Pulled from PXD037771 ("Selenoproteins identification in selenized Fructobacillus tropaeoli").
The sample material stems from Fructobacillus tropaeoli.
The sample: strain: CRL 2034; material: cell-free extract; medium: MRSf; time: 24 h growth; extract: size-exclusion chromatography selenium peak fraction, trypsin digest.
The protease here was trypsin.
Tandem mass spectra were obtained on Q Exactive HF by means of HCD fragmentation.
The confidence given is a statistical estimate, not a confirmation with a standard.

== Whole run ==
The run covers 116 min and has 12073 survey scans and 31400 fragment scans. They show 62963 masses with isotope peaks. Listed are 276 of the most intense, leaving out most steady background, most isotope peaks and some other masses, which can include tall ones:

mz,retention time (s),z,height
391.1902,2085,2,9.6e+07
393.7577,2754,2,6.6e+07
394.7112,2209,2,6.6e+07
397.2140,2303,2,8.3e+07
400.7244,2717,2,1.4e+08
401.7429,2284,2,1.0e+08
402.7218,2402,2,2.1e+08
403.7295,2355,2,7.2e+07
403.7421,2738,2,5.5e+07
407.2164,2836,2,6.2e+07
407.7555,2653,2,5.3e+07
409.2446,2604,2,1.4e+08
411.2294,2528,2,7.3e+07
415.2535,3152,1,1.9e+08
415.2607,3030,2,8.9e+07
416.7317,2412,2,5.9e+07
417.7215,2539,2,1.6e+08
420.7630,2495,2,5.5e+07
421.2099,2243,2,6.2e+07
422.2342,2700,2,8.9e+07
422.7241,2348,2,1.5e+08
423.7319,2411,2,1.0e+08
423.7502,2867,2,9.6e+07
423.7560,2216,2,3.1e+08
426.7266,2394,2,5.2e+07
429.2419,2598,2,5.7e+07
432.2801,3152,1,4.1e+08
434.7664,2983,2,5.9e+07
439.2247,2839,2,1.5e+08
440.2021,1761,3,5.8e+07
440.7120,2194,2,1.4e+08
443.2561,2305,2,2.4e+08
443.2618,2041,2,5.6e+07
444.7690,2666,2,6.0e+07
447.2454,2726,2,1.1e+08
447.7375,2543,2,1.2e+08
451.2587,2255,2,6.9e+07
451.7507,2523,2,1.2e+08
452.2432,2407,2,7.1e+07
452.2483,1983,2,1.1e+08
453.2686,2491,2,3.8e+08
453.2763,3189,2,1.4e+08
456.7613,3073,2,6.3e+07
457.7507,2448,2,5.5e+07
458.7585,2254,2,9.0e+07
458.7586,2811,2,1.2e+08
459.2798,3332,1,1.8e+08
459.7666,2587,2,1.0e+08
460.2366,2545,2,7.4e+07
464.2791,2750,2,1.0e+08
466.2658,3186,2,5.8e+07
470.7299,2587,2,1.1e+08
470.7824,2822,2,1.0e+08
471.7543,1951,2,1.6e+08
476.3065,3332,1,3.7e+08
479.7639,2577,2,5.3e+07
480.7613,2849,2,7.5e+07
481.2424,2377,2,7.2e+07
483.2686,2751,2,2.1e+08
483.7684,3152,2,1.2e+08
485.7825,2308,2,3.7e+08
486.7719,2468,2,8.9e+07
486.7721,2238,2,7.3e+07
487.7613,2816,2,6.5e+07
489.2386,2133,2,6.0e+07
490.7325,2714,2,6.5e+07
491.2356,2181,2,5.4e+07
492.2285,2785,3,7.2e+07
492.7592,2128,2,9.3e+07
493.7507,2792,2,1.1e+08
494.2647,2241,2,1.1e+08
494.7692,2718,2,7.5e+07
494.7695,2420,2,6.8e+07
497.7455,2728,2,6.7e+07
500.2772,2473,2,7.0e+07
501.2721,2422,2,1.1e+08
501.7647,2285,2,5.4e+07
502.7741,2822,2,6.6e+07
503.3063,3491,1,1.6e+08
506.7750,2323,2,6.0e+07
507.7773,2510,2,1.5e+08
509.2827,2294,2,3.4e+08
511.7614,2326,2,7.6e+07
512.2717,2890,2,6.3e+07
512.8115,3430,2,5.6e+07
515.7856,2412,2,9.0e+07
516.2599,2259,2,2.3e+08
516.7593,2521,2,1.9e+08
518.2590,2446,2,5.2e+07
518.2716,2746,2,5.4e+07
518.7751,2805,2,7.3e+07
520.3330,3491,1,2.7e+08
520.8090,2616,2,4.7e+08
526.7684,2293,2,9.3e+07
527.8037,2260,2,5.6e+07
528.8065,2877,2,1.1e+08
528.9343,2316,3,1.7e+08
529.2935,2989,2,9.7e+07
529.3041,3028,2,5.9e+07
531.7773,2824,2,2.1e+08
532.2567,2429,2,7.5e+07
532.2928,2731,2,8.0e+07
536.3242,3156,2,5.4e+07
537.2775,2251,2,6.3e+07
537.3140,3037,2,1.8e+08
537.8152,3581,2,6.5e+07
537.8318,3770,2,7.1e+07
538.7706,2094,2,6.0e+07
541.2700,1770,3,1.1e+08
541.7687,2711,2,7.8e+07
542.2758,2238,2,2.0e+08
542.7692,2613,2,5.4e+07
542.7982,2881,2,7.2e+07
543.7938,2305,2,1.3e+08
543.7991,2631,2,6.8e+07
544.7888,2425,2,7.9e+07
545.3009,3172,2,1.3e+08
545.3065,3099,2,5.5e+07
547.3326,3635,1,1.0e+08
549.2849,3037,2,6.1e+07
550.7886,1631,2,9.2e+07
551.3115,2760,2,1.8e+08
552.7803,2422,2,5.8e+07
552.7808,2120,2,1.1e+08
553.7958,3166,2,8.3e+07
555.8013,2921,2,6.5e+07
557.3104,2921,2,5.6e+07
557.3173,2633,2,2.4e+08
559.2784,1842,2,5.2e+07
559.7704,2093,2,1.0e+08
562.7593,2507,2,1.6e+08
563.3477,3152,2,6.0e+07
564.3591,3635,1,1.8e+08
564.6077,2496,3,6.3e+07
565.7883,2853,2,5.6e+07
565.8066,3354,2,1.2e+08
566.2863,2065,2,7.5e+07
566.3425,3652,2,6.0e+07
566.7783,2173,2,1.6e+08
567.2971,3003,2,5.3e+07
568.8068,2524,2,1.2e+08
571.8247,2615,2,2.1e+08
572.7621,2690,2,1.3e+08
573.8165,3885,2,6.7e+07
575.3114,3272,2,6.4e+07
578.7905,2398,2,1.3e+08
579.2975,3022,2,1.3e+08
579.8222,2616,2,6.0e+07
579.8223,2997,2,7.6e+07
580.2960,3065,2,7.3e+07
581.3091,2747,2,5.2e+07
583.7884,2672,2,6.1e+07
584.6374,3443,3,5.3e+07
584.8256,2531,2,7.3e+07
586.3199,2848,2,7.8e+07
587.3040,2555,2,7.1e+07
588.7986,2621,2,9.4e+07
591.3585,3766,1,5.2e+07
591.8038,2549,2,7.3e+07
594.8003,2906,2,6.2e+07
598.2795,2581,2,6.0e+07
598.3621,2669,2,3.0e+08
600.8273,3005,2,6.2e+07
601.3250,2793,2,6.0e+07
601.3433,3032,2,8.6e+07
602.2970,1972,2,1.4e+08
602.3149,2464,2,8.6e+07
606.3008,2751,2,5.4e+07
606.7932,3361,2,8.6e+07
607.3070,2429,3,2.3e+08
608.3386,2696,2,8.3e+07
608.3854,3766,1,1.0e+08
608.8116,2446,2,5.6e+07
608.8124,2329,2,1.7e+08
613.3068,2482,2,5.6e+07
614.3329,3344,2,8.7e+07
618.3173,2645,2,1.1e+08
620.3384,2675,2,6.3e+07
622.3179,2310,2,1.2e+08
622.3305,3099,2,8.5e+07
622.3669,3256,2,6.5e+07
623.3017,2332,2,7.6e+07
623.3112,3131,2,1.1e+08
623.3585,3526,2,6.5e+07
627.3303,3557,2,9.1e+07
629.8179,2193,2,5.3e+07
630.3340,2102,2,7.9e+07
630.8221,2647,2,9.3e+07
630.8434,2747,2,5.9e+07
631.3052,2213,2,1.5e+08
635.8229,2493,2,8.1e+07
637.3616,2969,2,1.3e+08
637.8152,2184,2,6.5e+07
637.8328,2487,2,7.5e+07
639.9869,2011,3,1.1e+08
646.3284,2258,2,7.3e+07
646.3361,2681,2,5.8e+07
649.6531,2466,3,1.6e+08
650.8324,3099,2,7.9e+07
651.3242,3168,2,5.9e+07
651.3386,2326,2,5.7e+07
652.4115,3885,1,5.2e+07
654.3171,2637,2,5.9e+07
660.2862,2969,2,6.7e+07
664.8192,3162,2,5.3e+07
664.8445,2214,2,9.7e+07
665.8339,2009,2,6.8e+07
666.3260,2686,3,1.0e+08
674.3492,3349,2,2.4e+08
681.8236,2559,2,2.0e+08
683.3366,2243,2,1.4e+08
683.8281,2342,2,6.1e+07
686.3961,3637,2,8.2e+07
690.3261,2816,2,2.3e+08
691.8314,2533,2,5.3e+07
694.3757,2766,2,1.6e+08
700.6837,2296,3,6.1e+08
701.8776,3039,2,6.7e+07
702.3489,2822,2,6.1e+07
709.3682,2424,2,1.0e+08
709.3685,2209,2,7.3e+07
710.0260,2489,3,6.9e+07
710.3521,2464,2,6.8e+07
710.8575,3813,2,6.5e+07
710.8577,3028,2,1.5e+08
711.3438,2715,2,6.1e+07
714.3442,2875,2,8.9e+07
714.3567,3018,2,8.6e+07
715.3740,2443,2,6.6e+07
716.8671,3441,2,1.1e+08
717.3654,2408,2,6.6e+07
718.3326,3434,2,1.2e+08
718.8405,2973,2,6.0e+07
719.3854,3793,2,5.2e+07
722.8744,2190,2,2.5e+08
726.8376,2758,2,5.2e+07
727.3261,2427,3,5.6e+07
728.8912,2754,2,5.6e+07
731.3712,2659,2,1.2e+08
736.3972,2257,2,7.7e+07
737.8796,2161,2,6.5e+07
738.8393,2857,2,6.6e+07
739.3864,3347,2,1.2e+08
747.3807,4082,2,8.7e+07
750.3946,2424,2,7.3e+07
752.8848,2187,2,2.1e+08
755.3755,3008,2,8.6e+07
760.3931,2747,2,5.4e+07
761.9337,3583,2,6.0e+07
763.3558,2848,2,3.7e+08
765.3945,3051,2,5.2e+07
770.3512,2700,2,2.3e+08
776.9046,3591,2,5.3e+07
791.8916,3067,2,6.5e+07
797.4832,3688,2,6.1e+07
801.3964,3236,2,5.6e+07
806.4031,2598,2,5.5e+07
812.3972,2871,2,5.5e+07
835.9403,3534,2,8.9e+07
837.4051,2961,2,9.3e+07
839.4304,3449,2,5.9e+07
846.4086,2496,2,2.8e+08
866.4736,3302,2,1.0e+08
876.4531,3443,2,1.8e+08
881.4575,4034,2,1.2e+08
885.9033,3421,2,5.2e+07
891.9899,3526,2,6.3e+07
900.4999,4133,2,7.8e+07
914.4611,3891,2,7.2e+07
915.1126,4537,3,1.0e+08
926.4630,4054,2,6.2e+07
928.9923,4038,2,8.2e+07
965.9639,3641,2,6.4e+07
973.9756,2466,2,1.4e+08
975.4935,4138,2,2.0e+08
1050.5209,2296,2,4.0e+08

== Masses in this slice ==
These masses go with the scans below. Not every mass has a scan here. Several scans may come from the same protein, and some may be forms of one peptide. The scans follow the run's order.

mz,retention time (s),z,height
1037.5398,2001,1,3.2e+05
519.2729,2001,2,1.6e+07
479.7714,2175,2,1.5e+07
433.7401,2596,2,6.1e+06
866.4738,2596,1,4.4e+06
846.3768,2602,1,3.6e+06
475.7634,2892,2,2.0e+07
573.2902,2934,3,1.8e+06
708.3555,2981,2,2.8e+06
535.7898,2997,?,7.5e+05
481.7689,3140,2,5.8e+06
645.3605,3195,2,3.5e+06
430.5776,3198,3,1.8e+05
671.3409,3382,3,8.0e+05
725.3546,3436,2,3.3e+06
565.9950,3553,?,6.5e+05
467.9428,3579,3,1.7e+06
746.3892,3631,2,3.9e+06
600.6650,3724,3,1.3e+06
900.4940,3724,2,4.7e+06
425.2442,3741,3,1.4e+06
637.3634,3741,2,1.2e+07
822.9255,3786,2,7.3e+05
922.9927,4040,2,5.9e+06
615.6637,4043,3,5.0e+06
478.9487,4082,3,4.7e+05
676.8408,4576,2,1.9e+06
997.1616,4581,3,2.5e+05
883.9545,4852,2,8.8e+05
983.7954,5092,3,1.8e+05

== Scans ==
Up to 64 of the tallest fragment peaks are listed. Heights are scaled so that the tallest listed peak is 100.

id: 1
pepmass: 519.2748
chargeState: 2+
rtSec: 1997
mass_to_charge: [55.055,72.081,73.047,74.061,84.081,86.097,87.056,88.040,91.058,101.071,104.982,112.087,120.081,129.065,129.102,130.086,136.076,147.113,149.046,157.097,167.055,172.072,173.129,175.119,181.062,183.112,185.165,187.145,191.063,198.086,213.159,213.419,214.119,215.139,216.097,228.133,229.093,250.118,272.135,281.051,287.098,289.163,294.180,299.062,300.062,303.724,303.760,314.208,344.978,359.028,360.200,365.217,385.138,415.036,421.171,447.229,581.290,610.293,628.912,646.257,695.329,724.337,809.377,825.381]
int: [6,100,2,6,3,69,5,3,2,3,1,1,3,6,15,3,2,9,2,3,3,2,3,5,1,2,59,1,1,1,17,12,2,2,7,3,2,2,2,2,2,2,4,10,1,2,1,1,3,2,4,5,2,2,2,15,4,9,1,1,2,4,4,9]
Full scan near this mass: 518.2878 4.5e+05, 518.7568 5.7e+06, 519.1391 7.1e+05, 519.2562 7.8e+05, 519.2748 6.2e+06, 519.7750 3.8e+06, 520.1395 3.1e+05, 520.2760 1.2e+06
Explained peaks:
175.119 → y1+ +R
289.163 → y2+ +N
360.200 → y3+ +A
447.229 → y4+ +S
610.293 → y5+ +Y
724.337 → y6+ +N
825.381 → y7+ +T
213.159 → b2+ +VI
314.208 → b3+ +T
272.135 → y2-NH3+
185.165 → a2+
187.145 → int. IT-CO
198.086 → int. TN-H2O
215.139 → int. IT
216.097 → int. TN
72.081 → V immonium
74.061 → T immonium
86.097 → L/I immonium
87.056 → N immonium
112.087 → R-NH3 immonium
136.076 → Y immonium
Possible peptides:
#1 VITNYSANR (0.99)
Source protein: Capsular polysaccharide biosynthesis protein YveK (YveK) (R53137_KAKDMLNK_00472, A0ABM9MQW3)
Apparently also in the isolation window: AGVNNSEAFK/2 at m/z 518.76, with b2+ 129.065, y1+ 147.113, b3+ 228.133, y2+ 294.180, y3+ 365.217, y5+ 581.290, y7+ 809.377

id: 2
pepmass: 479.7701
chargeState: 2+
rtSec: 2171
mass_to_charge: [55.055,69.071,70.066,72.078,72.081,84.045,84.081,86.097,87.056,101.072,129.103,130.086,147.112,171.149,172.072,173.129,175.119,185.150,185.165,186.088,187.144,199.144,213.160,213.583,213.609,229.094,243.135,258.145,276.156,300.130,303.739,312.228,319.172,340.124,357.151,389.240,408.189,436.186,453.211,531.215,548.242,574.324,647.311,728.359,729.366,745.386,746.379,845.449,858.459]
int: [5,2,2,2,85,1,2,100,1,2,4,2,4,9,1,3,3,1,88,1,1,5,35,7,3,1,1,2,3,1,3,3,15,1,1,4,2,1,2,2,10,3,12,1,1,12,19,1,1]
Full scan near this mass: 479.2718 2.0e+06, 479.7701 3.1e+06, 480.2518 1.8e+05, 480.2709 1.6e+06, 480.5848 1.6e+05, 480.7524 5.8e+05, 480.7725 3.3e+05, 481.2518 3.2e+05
Explained peaks:
175.119 → y1+ +R
319.172 → y3+ +GS
548.242 → y5+ +ND
647.311 → y6+ +V
746.379 → y7+ +V
845.449 → y8+ +V
213.160 → b2+ +IV
312.228 → b3+ +V
531.215 → y5-NH3+
185.165 → a2+
171.149 → int. VV-CO
199.144 → int. VV
72.081 → V immonium
86.097 → L/I immonium
87.056 → N immonium
Possible peptides:
#1 IVVVNDGSR (0.99)
Source protein: Glycosyltransferase involved in cell wall bisynthesis (WcaA) (R53137_KAKDMLNK_00483, A0ABN9YRE6)

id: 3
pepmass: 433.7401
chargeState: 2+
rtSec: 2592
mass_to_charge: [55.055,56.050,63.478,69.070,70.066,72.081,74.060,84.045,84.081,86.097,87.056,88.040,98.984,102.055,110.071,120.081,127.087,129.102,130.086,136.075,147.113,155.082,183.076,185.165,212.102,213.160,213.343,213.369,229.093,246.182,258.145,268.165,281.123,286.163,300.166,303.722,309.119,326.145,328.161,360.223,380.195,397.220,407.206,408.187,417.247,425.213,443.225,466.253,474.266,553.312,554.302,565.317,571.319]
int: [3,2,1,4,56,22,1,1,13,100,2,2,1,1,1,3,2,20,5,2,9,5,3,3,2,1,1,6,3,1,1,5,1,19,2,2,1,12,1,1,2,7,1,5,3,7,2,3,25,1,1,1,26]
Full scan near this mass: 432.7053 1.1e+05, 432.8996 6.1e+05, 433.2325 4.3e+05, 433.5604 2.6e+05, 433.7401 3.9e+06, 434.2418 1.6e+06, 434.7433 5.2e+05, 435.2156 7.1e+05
Explained peaks:
147.113 → y1+ +K
246.182 → y2+ +V
360.223 → y3+ +N
417.247 → y4+ +G
474.266 → y5+ +G
571.319 → y6+ +P
286.163 → y6++
183.076 → b2+ +[-17.0265]-QA
129.102 → y1-H2O+
130.086 → y1-NH3+
84.045 → a1+
155.082 → a2+
268.165 → a3+
212.102 → int. PGG
229.093 → int. GGN
326.145 → int. PGGN
328.161 → int. GGNV
425.213 → int. PGGNV
70.066 → P immonium
72.081 → V immonium
84.081 → K-NH3 immonium
86.097 → L/I immonium
87.056 → N immonium
Possible peptides:
#1 [-17.0265]-QAIPGGNVK (0.99)
Source protein: Large ribosomal subunit protein uL14 (rplN, A0A3F3H444)

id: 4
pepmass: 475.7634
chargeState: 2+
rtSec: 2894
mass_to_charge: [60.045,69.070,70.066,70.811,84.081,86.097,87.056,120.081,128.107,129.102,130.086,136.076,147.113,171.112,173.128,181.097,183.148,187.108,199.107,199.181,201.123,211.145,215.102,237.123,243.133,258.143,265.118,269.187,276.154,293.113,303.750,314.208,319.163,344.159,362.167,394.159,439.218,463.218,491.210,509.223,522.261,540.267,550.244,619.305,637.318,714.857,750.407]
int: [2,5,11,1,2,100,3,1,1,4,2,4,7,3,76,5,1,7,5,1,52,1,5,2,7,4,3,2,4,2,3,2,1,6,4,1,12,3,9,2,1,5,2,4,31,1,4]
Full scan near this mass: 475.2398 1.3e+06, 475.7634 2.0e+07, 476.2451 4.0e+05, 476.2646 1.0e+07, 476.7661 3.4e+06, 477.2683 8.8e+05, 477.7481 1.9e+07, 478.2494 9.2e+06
Explained peaks:
147.113 → y1+ +K
276.154 → y2+ +E
439.218 → y3+ +Y
540.267 → y4+ +T
637.318 → y5+ +P
319.163 → y5++
750.407 → y6+ +I
201.123 → b2+ +SL
314.208 → b3+ +I
129.102 → y1-H2O+
130.086 → y1-NH3+
258.143 → y2-H2O+
522.261 → y4-H2O+
619.305 → y5-H2O+
60.045 → a1+
173.128 → a2+
171.112 → int. PT-CO
181.097 → int. PT-H2O
183.148 → int. IP-CO
199.107 → int. PT
211.145 → int. IP
237.123 → int. TY-CO
265.118 → int. TY
293.113 → int. YE
394.159 → int. TYE
491.210 → int. PTYE
70.066 → P immonium
84.081 → K-NH3 immonium
86.097 → L/I immonium
136.076 → Y immonium
Possible peptides:
#1 SLIPTYEK (0.99)
Source protein: Capsular polysaccharide biosynthesis protein YveK (YveK) (R53137_KAKDMLNK_00472, A0ABM9MQW3)

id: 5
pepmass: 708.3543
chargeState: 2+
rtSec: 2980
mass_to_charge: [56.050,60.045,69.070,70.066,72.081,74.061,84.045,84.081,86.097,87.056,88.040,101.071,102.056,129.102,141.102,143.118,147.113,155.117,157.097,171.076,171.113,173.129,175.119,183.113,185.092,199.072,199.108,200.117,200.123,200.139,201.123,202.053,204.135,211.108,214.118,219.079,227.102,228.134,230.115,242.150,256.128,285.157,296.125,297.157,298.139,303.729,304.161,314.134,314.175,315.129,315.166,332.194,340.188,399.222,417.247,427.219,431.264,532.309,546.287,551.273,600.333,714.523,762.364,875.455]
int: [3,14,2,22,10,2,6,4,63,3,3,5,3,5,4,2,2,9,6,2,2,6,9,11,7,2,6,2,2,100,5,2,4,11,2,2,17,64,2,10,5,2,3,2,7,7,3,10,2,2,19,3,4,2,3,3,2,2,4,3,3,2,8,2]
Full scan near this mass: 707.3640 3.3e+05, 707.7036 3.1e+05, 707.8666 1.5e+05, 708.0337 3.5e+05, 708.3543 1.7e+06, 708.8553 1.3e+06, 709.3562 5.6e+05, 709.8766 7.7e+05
Explained peaks: no assignments
Possible peptides: no peptide assigned

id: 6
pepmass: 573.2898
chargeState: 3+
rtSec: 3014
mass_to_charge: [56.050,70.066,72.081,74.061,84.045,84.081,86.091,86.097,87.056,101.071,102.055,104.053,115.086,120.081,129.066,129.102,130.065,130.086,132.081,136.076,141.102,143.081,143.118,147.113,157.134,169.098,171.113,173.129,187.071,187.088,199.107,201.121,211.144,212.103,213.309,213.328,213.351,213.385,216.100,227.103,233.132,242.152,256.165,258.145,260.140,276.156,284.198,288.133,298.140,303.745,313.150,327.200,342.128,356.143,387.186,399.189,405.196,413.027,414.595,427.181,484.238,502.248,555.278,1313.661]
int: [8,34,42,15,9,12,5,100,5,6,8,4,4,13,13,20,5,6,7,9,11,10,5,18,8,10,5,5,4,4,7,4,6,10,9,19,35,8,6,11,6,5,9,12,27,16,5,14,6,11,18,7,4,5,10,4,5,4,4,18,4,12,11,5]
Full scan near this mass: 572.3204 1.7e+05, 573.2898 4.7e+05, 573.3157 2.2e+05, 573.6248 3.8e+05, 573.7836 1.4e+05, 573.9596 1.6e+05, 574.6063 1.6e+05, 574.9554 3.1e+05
Explained peaks: no assignments
Possible peptides: none found

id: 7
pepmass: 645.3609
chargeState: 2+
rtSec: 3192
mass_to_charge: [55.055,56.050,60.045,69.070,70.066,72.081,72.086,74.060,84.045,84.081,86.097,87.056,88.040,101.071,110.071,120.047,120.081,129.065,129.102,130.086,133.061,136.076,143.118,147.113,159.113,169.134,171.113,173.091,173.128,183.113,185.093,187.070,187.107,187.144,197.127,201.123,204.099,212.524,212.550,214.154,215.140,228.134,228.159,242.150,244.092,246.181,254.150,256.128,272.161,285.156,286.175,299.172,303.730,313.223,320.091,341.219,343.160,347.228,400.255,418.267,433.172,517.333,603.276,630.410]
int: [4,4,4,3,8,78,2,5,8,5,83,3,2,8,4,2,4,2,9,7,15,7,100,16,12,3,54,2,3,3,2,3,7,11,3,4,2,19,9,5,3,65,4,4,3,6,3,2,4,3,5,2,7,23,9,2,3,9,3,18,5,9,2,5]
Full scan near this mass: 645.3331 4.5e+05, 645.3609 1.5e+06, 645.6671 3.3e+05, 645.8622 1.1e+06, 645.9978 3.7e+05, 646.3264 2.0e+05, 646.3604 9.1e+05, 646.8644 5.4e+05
Explained peaks:
147.113 → y1+ +K
246.181 → y2+ +V
347.228 → y3+ +T
418.267 → y4+ +A
517.333 → y5+ +V
171.113 → b2+ +VA
228.134 → b3+ +G
341.219 → b4+ +I
129.102 → y1-H2O+
130.086 → y1-NH3+
400.255 → y4-H2O+
143.118 → a2+
313.223 → a4+
101.071 → int. AG-CO
129.065 → int. AG
173.091 → int. AT
173.128 → int. TV-CO
183.113 → int. TV-H2O
201.123 → int. TV
242.150 → int. AGI
254.150 → int. VAT-H2O
272.161 → int. VAT
299.172 → int. AGIG
320.091 → int. GDM[+15.9949]
343.160 → int. GIGD
433.172 → int. IGDM[+15.9949]
72.081 → V immonium
74.060 → T immonium
84.081 → K-NH3 immonium
86.097 → L/I immonium
88.040 → D immonium
Possible peptides:
#1 VAGIGDM[+15.9949]IVATVK (0.99)
Source protein: Large ribosomal subunit protein uL14 (rplN, A0A3F3H444)

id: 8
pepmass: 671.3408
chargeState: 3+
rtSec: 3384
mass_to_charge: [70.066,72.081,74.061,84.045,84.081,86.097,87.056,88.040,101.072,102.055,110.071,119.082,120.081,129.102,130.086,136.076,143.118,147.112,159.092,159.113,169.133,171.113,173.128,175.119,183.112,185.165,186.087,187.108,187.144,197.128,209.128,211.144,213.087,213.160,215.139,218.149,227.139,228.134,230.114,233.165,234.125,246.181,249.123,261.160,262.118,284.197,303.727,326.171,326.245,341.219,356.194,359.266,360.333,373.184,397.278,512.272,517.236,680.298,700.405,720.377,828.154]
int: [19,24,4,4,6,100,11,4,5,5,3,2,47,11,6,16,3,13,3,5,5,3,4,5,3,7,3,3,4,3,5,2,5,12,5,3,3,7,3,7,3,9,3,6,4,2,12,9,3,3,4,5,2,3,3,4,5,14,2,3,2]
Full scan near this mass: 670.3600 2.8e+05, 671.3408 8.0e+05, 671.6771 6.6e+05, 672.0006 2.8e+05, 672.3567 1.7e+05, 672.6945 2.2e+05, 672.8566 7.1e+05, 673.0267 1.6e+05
Explained peaks:
147.112 → y1+ +K
74.061 → y1++
246.181 → y2+ +V
359.266 → y3+ +I
373.184 → b3+ +RTD
517.236 → b5+ +GS
680.298 → b6+ +Y
129.102 → y1-H2O+
130.086 → y1-NH3+
143.118 → int. AV-CO
171.113 → int. AV
185.165 → int. VI-CO
186.087 → int. NA
213.160 → int. VI
228.134 → int. IN
234.125 → int. NF-CO
262.118 → int. NF
284.197 → int. AVI
356.194 → int. NAAV
72.081 → V immonium
84.045 → E-H2O immonium
84.081 → K-NH3 immonium
86.097 → L/I immonium
87.056 → N immonium
88.040 → D immonium
102.055 → E immonium
120.081 → F immonium
136.076 → Y immonium
Possible peptides:
#1 RTDGSYINFDENAAVIVK (0.90)
Source protein: Large ribosomal subunit protein uL14 (rplN, A0A3F3H444)

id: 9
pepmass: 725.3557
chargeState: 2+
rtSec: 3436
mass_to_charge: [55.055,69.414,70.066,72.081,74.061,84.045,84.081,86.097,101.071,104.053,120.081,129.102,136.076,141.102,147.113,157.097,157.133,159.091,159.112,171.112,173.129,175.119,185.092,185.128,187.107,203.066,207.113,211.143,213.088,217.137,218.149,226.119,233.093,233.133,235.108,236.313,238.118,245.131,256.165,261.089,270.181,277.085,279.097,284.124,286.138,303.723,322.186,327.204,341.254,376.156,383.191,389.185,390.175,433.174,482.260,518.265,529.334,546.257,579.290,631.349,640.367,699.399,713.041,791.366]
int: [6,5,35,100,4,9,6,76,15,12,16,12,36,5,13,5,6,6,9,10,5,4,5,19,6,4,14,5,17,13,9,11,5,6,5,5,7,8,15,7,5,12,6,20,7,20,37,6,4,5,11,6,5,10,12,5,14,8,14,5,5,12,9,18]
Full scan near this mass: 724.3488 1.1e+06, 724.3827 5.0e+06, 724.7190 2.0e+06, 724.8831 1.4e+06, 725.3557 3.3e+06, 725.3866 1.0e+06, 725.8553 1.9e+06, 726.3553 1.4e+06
Explained peaks:
175.119 → y1+ +R
322.186 → y2+ +F
579.290 → y5+ +AAD
791.366 → y7+ +PD
171.112 → b2+ +IG
270.181 → b3+ +V
546.257 → b5+ +EM[+15.9949]
482.260 → b5-CH4SO+
518.265 → a5+
129.102 → int. GV-CO
157.097 → int. GV
185.092 → int. PD-CO
211.143 → int. IP
213.088 → int. PD
277.085 → int. EM[+15.9949]
284.124 → int. PDA
286.138 → int. GVE
376.156 → int. VEM[+15.9949]
433.174 → int. GVEM[+15.9949]
70.066 → P immonium
72.081 → V immonium
84.045 → E-H2O immonium
86.097 → L/I immonium
104.053 → M immonium
120.081 → F immonium
Possible peptides:
#1 IGVEM[+15.9949]IPDAADFR (0.99)
Source protein: Glycosyltransferase involved in cell wall bisynthesis (WcaA) (R53137_KAKDMLNK_00483, A0ABN9YRE6)

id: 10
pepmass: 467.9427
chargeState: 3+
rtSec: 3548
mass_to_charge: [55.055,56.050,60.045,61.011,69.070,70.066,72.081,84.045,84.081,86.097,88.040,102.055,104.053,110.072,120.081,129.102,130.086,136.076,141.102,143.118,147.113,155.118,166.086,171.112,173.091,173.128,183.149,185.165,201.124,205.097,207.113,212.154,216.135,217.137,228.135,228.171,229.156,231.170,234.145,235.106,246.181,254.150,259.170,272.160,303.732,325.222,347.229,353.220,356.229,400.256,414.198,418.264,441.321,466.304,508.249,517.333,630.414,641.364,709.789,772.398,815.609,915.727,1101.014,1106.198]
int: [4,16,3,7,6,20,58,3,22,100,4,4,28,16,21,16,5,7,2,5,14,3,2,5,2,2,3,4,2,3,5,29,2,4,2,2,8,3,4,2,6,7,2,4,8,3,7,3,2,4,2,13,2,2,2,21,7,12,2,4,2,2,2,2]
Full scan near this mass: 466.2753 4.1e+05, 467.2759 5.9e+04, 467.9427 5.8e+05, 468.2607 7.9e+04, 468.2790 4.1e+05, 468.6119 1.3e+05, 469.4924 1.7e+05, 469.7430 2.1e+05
Compared with scan 7, the neutral mass is about 112.10 Da heavier. The peaks in common include that scan's y1+, y2+, y3+, y4+ and y5+.
Explained peaks:
147.113 → y1+ +K
246.181 → y2+ +V
347.229 → y3+ +T
418.264 → y4+ +A
517.333 → y5+ +V
259.170 → y5++
630.414 → y6+ +I
228.171 → b2+ +KV
356.229 → b4+ +AG
641.364 → b7+ +IGD
772.398 → b8+ +M
129.102 → y1-H2O+
130.086 → y1-NH3+
229.156 → y2-NH3+
400.256 → y4-H2O+
201.124 → y4-NH3++
141.102 → b3-H2O++
143.118 → int. VA-CO
171.112 → int. VA
173.091 → int. AT
228.135 → int. VAG
254.150 → int. VAT-H2O
272.160 → int. VAT
72.081 → V immonium
84.081 → K-NH3 immonium
86.097 → L/I immonium
88.040 → D immonium
104.053 → M immonium
Possible peptides:
#1 KVAGIGDMIVATVK (0.99)
Source protein: Large ribosomal subunit protein uL14 (rplN, A0A3F3H444)

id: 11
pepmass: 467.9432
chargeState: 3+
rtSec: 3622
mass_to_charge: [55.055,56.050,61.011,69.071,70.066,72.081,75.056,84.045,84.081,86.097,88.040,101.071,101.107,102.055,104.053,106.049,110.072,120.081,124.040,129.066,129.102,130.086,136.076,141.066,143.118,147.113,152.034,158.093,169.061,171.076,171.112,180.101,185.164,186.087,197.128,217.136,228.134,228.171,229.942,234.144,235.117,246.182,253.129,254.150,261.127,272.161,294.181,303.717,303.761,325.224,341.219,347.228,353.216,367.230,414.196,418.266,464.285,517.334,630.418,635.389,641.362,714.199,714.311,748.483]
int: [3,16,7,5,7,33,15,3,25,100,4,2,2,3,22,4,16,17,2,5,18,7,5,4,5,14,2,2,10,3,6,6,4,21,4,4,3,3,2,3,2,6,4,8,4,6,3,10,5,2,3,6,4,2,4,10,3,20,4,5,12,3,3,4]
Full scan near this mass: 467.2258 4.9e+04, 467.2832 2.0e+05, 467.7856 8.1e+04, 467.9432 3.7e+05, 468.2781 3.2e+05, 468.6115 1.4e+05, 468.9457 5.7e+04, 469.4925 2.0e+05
Same precursor as scan 10. Recurring here: that scan's b2+, b7+, y1+, y2+, y3+, y4+, y5+ and y6+.
Explained peaks:
147.113 → y1+ +K
246.182 → y2+ +V
347.228 → y3+ +T
418.266 → y4+ +A
517.334 → y5+ +V
630.418 → y6+ +I
228.171 → b2+ +KV
641.362 → b7+
129.102 → y1-H2O+
130.086 → y1-NH3+
101.107 → a1+
101.071 → int. AG-CO
129.066 → int. AG
143.118 → int. VA-CO
171.112 → int. VA
228.134 → int. VAG
254.150 → int. VAT-H2O
272.161 → int. VAT
341.219 → int. VAGI
72.081 → V immonium
84.081 → K-NH3 immonium
86.097 → L/I immonium
88.040 → D immonium
104.053 → M immonium
Possible peptides:
#1 KVAGIGDMIVATVK (0.99)
Source protein: Large ribosomal subunit protein uL14 (rplN, A0A3F3H444)

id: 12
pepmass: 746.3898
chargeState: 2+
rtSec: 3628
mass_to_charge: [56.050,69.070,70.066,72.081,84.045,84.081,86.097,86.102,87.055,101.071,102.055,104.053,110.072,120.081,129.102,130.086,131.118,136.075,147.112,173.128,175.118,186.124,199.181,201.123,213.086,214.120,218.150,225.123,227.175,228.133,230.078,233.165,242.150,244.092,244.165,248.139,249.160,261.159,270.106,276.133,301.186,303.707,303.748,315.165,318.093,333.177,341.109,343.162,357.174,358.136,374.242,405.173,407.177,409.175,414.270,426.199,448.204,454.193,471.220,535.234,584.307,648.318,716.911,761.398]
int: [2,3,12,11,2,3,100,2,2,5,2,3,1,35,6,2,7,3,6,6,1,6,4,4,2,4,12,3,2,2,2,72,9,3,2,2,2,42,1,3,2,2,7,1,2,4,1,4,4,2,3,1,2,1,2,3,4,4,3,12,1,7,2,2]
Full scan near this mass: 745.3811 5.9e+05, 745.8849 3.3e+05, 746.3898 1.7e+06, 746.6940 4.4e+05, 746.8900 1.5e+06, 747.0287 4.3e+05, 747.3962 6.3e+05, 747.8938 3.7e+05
Explained peaks:
147.112 → y1+ +K
218.150 → y2+ +A
333.177 → y3+ +D
448.204 → y4+ +D
535.234 → y5+ +S
648.318 → y6+ +L
761.398 → y7+ +L
261.159 → b2+ +FI
374.242 → b3+ +I
129.102 → y1-H2O+
130.086 → y1-NH3+
201.123 → y2-NH3+
315.165 → y3-H2O+
233.165 → a2+
199.181 → int. II-CO
227.175 → int. II
228.133 → int. NL
230.078 → int. DN
242.150 → int. IQ
244.092 → int. QD
318.093 → int. SDD
343.162 → int. DNL
357.174 → int. IQD
358.136 → int. QDN
471.220 → int. IQDN
84.045 → Q-NH3 immonium
84.081 → K-NH3 immonium
86.097 → L/I immonium
87.055 → N immonium
101.071 → Q immonium
120.081 → F immonium
Possible peptides:
#1 FIIQDNLLSDDAK (0.99)
Source protein: Glycosyltransferase involved in cell wall bisynthesis (WcaA) (R53137_KAKDMLNK_00483, A0ABN9YRE6)

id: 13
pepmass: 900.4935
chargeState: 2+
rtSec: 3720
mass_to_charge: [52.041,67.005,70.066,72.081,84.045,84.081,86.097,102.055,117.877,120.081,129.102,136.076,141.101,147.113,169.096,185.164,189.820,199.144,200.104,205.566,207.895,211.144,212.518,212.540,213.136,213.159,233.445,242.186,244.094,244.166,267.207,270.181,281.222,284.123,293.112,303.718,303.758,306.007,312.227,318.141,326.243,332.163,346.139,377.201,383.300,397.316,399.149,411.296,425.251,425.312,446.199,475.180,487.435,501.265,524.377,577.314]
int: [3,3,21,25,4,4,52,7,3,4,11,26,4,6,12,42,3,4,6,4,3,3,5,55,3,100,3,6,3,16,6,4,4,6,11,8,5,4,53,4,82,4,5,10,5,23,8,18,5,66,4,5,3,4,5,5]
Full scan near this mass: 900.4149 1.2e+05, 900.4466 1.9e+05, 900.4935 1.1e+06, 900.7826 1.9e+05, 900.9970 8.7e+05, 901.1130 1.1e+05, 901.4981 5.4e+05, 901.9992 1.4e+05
Explained peaks:
147.113 → y1+ +K
244.166 → y2+ +P
213.159 → b2+ +LV
326.243 → b3+ +I
425.312 → b4+ +V
524.377 → b5+ +V
129.102 → y1-H2O+
185.164 → a2+
397.316 → a4+
141.101 → int. PA-CO
169.096 → int. PA
199.144 → int. VV
211.144 → int. LP
244.094 → int. NE
312.227 → int. VIV
411.296 → int. VIVV
70.066 → P immonium
72.081 → V immonium
84.045 → E-H2O immonium
84.081 → K-NH3 immonium
86.097 → L/I immonium
102.055 → E immonium
136.076 → Y immonium
Possible peptides:
#1 LVIVVPAYNEEESLPK (0.90)
Source protein: Glycosyltransferase involved in cell wall bisynthesis (WcaA) (R53137_KAKDMLNK_00483, A0ABN9YRE6)

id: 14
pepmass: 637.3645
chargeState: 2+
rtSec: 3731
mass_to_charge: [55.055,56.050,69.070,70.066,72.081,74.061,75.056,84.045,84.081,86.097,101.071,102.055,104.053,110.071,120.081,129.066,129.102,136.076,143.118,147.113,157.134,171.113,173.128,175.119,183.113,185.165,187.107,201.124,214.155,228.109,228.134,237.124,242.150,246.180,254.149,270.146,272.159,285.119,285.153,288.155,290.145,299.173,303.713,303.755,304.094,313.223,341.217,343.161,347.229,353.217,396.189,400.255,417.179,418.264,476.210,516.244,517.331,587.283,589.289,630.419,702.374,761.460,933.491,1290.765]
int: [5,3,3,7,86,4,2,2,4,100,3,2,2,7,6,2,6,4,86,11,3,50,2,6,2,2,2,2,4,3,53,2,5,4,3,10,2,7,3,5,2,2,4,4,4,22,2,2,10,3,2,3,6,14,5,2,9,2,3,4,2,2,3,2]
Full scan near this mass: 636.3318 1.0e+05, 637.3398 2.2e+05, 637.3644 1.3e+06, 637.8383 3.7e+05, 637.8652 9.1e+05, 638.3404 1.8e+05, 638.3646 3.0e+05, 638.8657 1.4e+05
Relative to scan 7, this peptide measures about 15.99 Da lighter. The peaks in common include scan 7's b2+, b3+, b4+, y1+, y2+, y3+, y4+ and y5+.
Explained peaks:
147.113 → y1+ +K
246.180 → y2+ +V
347.229 → y3+ +T
418.264 → y4+ +A
517.331 → y5+ +V
630.419 → y6+ +I
761.460 → y7+ +M
171.113 → b2+ +VA
228.134 → b3+ +G
341.217 → b4+ +I
129.102 → y1-H2O+
400.255 → y4-H2O+
143.118 → a2+
313.223 → a4+
101.071 → int. AG-CO
129.066 → int. AG
173.128 → int. TV-CO
183.113 → int. TV-H2O
201.124 → int. TV
242.150 → int. AGI
254.149 → int. VAT-H2O
272.159 → int. VAT
299.173 → int. AGIG
304.094 → int. GDM
343.161 → int. GIGD
417.179 → int. IGDM
72.081 → V immonium
74.061 → T immonium
84.081 → K-NH3 immonium
86.097 → L/I immonium
104.053 → M immonium
Possible peptides:
#1 VAGIGDMIVATVK (0.99)
Source protein: Large ribosomal subunit protein uL14 (rplN, A0A3F3H444)

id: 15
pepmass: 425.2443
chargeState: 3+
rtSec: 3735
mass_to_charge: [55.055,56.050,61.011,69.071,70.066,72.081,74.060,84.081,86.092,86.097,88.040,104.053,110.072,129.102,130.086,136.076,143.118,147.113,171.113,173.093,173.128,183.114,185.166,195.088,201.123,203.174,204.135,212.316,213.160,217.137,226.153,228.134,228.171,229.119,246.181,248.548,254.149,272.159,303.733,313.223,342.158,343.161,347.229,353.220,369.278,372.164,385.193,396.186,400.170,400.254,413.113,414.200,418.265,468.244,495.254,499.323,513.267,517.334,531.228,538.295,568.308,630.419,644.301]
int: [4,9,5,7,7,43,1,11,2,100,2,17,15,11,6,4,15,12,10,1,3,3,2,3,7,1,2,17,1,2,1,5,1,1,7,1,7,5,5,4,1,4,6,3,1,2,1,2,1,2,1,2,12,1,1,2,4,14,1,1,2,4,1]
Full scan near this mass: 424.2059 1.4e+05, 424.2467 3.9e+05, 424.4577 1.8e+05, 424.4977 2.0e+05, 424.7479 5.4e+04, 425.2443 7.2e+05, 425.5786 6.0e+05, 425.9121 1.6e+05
The same neutral mass as scan 14, at another charge and at about the same time. The peaks in common include that scan's b2+, b3+, y1+, y2+, y3+, y4+, y5+ and y6+.
Explained peaks:
147.113 → y1+ +K
74.060 → y1++
246.181 → y2+ +V
347.229 → y3+ +T
418.265 → y4+ +A
517.334 → y5+ +V
630.419 → y6+ +I
171.113 → b2+ +VA
228.134 → b3+ +G
513.267 → b6+ +IGD
644.301 → b7+ +M
129.102 → y1-H2O+
130.086 → y1-NH3+
228.171 → y2-H2O+
400.254 → y4-H2O+
201.123 → y4-NH3++
499.323 → y5-H2O+
495.254 → b6-H2O+
143.118 → a2+
173.093 → int. AT
185.166 → int. IV-CO
213.160 → int. IV
254.149 → int. VAT-H2O
272.159 → int. VAT
343.161 → int. GIGD
72.081 → V immonium
84.081 → K-NH3 immonium
86.097 → L/I immonium
88.040 → D immonium
104.053 → M immonium
Possible peptides:
#1 VAGIGDMIVATVK (0.99)
Source protein: Large ribosomal subunit protein uL14 (rplN, A0A3F3H444)

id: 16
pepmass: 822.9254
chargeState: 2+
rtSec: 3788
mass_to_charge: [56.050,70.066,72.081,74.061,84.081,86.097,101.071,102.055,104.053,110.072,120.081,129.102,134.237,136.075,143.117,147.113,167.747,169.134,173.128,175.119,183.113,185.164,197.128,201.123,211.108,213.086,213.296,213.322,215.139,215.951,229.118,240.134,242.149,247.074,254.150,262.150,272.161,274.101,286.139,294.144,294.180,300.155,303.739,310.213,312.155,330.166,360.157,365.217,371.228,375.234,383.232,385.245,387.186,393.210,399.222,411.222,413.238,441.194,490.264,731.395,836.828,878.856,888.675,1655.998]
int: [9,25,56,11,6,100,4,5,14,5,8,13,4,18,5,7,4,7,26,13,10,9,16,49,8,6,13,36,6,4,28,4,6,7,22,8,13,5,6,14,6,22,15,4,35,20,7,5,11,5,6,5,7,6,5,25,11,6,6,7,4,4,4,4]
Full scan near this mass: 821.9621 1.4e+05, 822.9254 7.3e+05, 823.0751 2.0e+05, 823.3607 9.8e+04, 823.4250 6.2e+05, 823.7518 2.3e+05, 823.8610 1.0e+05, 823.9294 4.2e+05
Explained peaks:
175.119 → y1+ +R
262.150 → y2+ +S
375.234 → y3+ +I
490.264 → y4+ +D
731.395 → y6+ +LQ
229.118 → b2+ +EV
330.166 → b3+ +T
211.108 → b2-H2O+
312.155 → b3-H2O+
411.222 → b4-H2O+
102.055 → a1+
201.123 → a2+
242.149 → int. LQ
254.150 → int. TVA-H2O
272.161 → int. TVA
286.139 → int. VAD
300.155 → int. ADI
371.228 → int. VTVA
387.186 → int. TVAD
399.222 → int. VADI
413.238 → int. IADL
72.081 → V immonium
74.061 → T immonium
86.097 → L/I immonium
101.071 → Q immonium
Possible peptides:
#1 EVTVADIADLQDISR (0.99)
Source protein: Ribosomal protein S18 acetylase RimI and related acetyltransferases (RimI) (R53137_KAKDMLNK_01457, A0ABN9Z266)

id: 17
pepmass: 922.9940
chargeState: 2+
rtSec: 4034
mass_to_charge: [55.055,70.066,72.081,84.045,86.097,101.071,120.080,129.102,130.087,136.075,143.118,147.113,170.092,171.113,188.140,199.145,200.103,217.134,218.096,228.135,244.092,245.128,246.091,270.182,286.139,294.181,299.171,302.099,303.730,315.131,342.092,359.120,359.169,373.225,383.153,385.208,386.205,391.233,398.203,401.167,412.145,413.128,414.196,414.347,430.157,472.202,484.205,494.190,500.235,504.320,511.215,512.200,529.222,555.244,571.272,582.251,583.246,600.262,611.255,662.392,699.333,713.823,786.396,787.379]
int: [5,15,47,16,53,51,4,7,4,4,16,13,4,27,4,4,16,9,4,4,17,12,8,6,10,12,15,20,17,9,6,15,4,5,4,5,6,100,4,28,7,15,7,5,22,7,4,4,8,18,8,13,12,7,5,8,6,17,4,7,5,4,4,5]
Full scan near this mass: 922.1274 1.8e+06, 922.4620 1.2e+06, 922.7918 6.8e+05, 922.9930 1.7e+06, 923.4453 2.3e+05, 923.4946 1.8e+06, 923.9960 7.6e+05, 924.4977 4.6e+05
Explained peaks:
147.113 → y1+ +K
294.181 → y2+ +F
391.233 → y3+ +P
504.320 → y4+ +L
662.392 → y6+ +SA
171.113 → b2+ +VA
299.171 → b3+ +Q
414.196 → b4+ +D
529.222 → b5+ +D
600.262 → b6+ +A
699.333 → b7+ +V
129.102 → y1-H2O+
130.087 → y1-NH3+
373.225 → y3-H2O+
511.215 → b5-H2O+
512.200 → b5-NH3+
582.251 → b6-H2O+
143.118 → a2+
386.205 → a4+
199.145 → int. VV
200.103 → int. AQ
217.134 → int. PF-CO
228.135 → int. VQ
244.092 → int. QD
245.128 → int. PF
270.182 → int. AVV
286.139 → int. DAV
302.099 → int. DDA
315.131 → int. AQD
359.120 → int. QDD
385.208 → int. DAVV
401.167 → int. DDAV
430.157 → int. AQDD
70.066 → P immonium
72.081 → V immonium
84.045 → Q-NH3 immonium
86.097 → L/I immonium
101.071 → Q immonium
120.080 → F immonium
Possible peptides:
#1 VAQDDAVVSAVQSALPFK (0.99)
Source protein: Capsular polysaccharide biosynthesis protein YveK (YveK) (R53137_KAKDMLNK_00472, A0ABM9MQW3)

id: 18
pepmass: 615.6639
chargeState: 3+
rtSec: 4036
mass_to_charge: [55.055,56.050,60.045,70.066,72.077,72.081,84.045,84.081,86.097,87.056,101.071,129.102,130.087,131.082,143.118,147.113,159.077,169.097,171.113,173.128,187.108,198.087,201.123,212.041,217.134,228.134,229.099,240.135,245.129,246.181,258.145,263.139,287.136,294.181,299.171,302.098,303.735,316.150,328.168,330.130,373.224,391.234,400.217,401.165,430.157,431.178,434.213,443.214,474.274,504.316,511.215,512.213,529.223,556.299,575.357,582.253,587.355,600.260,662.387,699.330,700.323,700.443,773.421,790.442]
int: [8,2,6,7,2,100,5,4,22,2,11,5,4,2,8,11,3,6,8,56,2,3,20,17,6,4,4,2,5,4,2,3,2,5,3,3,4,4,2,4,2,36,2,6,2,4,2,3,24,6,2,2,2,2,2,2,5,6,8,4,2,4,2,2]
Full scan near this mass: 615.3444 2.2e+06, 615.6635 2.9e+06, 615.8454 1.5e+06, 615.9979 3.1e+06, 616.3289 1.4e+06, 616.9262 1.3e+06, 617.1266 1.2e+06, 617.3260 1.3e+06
Same neutral mass as scan 17, at another charge and at about the same time. Shared peaks include that scan's b5+, b6+, b7+, y1+, y2+, y3+, y4+ and y6+.
Explained peaks:
147.113 → y1+ +K
294.181 → y2+ +F
391.234 → y3+ +P
504.316 → y4+ +L
575.357 → y5+ +A
662.387 → y6+ +S
790.442 → y7+ +Q
171.113 → b2+ +VA
299.171 → b3+ +Q
529.223 → b5+ +DD
600.260 → b6+ +A
699.330 → b7+ +V
129.102 → y1-H2O+
130.087 → y1-NH3+
373.224 → y3-H2O+
773.421 → y7-NH3+
511.215 → b5-H2O+
582.253 → b6-H2O+
143.118 → a2+
131.082 → int. SA-CO
159.077 → int. SA
169.097 → int. VS-H2O
187.108 → int. VS
217.134 → int. PF-CO
228.134 → int. VQ
240.135 → int. VSA-H2O
245.129 → int. PF
258.145 → int. VSA
287.136 → int. QSA
302.098 → int. DDA
400.217 → int. QSAL
401.165 → int. DDAV
430.157 → int. AQDD
60.045 → S immonium
70.066 → P immonium
72.081 → V immonium
84.045 → Q-NH3 immonium
84.081 → K-NH3 immonium
86.097 → L/I immonium
101.071 → Q immonium
Possible peptides:
#1 VAQDDAVVSAVQSALPFK (0.99)
Source protein: Capsular polysaccharide biosynthesis protein YveK (YveK) (R53137_KAKDMLNK_00472, A0ABM9MQW3)

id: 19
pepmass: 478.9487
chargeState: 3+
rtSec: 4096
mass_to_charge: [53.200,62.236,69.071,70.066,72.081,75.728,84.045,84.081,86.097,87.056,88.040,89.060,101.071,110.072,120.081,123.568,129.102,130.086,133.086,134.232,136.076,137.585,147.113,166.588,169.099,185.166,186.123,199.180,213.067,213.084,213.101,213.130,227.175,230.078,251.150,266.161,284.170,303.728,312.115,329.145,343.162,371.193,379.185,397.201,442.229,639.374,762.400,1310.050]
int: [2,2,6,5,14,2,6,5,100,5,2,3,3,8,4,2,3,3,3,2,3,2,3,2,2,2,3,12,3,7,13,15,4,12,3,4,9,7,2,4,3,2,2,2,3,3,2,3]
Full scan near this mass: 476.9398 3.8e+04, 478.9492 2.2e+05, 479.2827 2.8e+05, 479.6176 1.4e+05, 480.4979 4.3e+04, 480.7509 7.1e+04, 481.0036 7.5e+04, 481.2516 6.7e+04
Explained peaks:
147.113 → y1+ +K
284.170 → y2+ +H
639.374 → y5+ +ELI
227.175 → b2+ +IL
129.102 → y1-H2O+
130.086 → y1-NH3+
266.161 → y2-H2O+
199.180 → a2+
230.078 → int. DN
251.150 → int. IH
329.145 → int. DNV
343.162 → int. LDN
371.193 → int. LQE
442.229 → int. LDNV
72.081 → V immonium
84.045 → E-H2O immonium
84.081 → K-NH3 immonium
86.097 → L/I immonium
87.056 → N immonium
88.040 → D immonium
101.071 → Q immonium
110.072 → H immonium
Possible peptides:
#1 ILDNVLQELIHK (0.90)
Source protein: Glycosyltransferase involved in cell wall bisynthesis (WcaA) (R53137_KAKDMLNK_00483, A0ABN9YRE6)

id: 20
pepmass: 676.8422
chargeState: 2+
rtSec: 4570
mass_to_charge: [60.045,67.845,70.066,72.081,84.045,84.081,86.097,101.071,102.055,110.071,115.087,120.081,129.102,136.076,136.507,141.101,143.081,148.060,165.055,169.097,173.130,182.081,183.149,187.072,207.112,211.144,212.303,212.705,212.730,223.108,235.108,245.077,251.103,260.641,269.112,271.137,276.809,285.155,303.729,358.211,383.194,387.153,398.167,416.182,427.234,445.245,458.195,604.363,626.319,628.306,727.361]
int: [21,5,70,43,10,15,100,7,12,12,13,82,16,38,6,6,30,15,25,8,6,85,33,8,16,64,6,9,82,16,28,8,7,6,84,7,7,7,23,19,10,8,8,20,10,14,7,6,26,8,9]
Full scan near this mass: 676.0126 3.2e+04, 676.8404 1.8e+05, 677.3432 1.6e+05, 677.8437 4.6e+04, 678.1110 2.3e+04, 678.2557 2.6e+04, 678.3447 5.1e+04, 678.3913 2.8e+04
Explained peaks: no assignments
Possible peptides: unknown

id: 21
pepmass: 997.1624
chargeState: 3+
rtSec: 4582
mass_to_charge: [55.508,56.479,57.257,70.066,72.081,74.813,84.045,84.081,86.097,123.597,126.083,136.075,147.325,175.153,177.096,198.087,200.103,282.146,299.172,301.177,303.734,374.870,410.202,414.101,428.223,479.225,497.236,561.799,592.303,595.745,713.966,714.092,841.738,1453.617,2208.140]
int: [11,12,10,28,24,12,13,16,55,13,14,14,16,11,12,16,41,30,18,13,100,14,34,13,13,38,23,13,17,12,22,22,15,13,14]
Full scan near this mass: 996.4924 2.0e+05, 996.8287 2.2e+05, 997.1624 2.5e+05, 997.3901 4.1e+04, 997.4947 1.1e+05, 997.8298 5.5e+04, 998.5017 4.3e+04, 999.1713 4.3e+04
Explained peaks: no assignments
Possible peptides: unknown

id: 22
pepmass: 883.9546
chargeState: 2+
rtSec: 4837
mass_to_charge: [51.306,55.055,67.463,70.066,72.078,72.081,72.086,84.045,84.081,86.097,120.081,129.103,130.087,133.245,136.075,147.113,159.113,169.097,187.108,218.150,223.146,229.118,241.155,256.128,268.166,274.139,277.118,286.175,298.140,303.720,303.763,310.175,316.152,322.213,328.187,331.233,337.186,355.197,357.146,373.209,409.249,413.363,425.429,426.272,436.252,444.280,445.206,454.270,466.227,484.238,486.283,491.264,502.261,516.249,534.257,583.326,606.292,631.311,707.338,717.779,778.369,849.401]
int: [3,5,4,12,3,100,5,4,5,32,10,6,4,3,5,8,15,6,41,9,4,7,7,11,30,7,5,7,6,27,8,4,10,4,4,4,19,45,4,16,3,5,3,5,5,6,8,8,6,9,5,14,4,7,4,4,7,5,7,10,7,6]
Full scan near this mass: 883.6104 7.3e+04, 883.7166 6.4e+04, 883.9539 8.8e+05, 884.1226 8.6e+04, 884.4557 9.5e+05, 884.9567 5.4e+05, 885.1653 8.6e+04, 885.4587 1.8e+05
Explained peaks: no assignments
Possible peptides: unassigned

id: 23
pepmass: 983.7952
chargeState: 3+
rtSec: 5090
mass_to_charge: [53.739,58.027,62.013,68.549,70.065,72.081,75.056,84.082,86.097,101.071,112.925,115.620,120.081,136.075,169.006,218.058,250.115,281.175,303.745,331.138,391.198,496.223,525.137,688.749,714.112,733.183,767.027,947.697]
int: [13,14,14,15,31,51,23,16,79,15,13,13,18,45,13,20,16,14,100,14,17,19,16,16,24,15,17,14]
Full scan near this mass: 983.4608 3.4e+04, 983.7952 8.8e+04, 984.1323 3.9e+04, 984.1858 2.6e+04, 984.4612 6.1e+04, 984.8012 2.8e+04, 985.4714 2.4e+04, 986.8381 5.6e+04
Explained peaks: no assignments
Possible peptides: unassigned

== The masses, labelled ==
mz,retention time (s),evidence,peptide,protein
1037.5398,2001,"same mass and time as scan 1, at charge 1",VITNYSANR,Capsular polysaccharide biosynthesis protein YveK (YveK) (A0ABM9MQW3)
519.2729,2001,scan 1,VITNYSANR,Capsular polysaccharide biosynthesis protein YveK (YveK) (A0ABM9MQW3)
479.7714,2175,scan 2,IVVVNDGSR,Glycosyltransferase involved in cell wall bisynthesis (WcaA) (A0ABN9YRE6)
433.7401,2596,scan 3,[-17.0265]-QAIPGGNVK,rplN
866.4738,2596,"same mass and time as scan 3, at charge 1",[-17.0265]-QAIPGGNVK,rplN
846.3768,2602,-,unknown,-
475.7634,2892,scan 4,SLIPTYEK,Capsular polysaccharide biosynthesis protein YveK (YveK) (A0ABM9MQW3)
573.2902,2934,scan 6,unknown,-
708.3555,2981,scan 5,unknown,-
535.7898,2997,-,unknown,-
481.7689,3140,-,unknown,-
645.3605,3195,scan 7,VAGIGDM[+15.9949]IVATVK,rplN
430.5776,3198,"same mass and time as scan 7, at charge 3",VAGIGDM[+15.9949]IVATVK,rplN
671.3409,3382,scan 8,RTDGSYINFDENAAVIVK,rplN
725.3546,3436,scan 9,IGVEM[+15.9949]IPDAADFR,Glycosyltransferase involved in cell wall bisynthesis (WcaA) (A0ABN9YRE6)
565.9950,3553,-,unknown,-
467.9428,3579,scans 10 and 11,KVAGIGDMIVATVK,rplN
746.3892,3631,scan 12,FIIQDNLLSDDAK,Glycosyltransferase involved in cell wall bisynthesis (WcaA) (A0ABN9YRE6)
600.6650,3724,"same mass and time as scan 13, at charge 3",LVIVVPAYNEEESLPK,Glycosyltransferase involved in cell wall bisynthesis (WcaA) (A0ABN9YRE6)
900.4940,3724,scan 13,LVIVVPAYNEEESLPK,Glycosyltransferase involved in cell wall bisynthesis (WcaA) (A0ABN9YRE6)
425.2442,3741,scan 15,VAGIGDMIVATVK,rplN
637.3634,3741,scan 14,VAGIGDMIVATVK,rplN
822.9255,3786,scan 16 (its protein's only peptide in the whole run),EVTVADIADLQDISR,Ribosomal protein S18 acetylase RimI and related acetyltransferases (RimI) (A0ABN9Z266) (rests on one peptide)
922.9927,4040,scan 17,VAQDDAVVSAVQSALPFK,Capsular polysaccharide biosynthesis protein YveK (YveK) (A0ABM9MQW3)
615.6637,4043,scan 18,VAQDDAVVSAVQSALPFK,Capsular polysaccharide biosynthesis protein YveK (YveK) (A0ABM9MQW3)
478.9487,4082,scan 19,ILDNVLQELIHK,Glycosyltransferase involved in cell wall bisynthesis (WcaA) (A0ABN9YRE6)
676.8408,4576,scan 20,unknown,-
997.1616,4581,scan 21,unknown,-
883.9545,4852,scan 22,unknown,-
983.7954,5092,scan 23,unknown,-

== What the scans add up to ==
- Scans 1, 4, 17 and 18: 3 peptides of Capsular polysaccharide biosynthesis protein YveK (YveK) (R53137_KAKDMLNK_00472, A0ABM9MQW3). These scans cover residues 39-47 and 70-95 of its 207 residues.
- Scans 2, 9, 12, 13 and 19: 5 peptides of Glycosyltransferase involved in cell wall bisynthesis (WcaA) (R53137_KAKDMLNK_00483, A0ABN9YRE6). These scans cover residues 4-19, 23-34, 43-51, 153-165 and 306-318 of its 318 residues.
- Scans 3, 7, 8, 10, 11, 14 and 15: 4 peptides of Large ribosomal subunit protein uL14 (rplN, A0A3F3H444). These scans cover residues 31-53 and 71-88 of its 122 residues.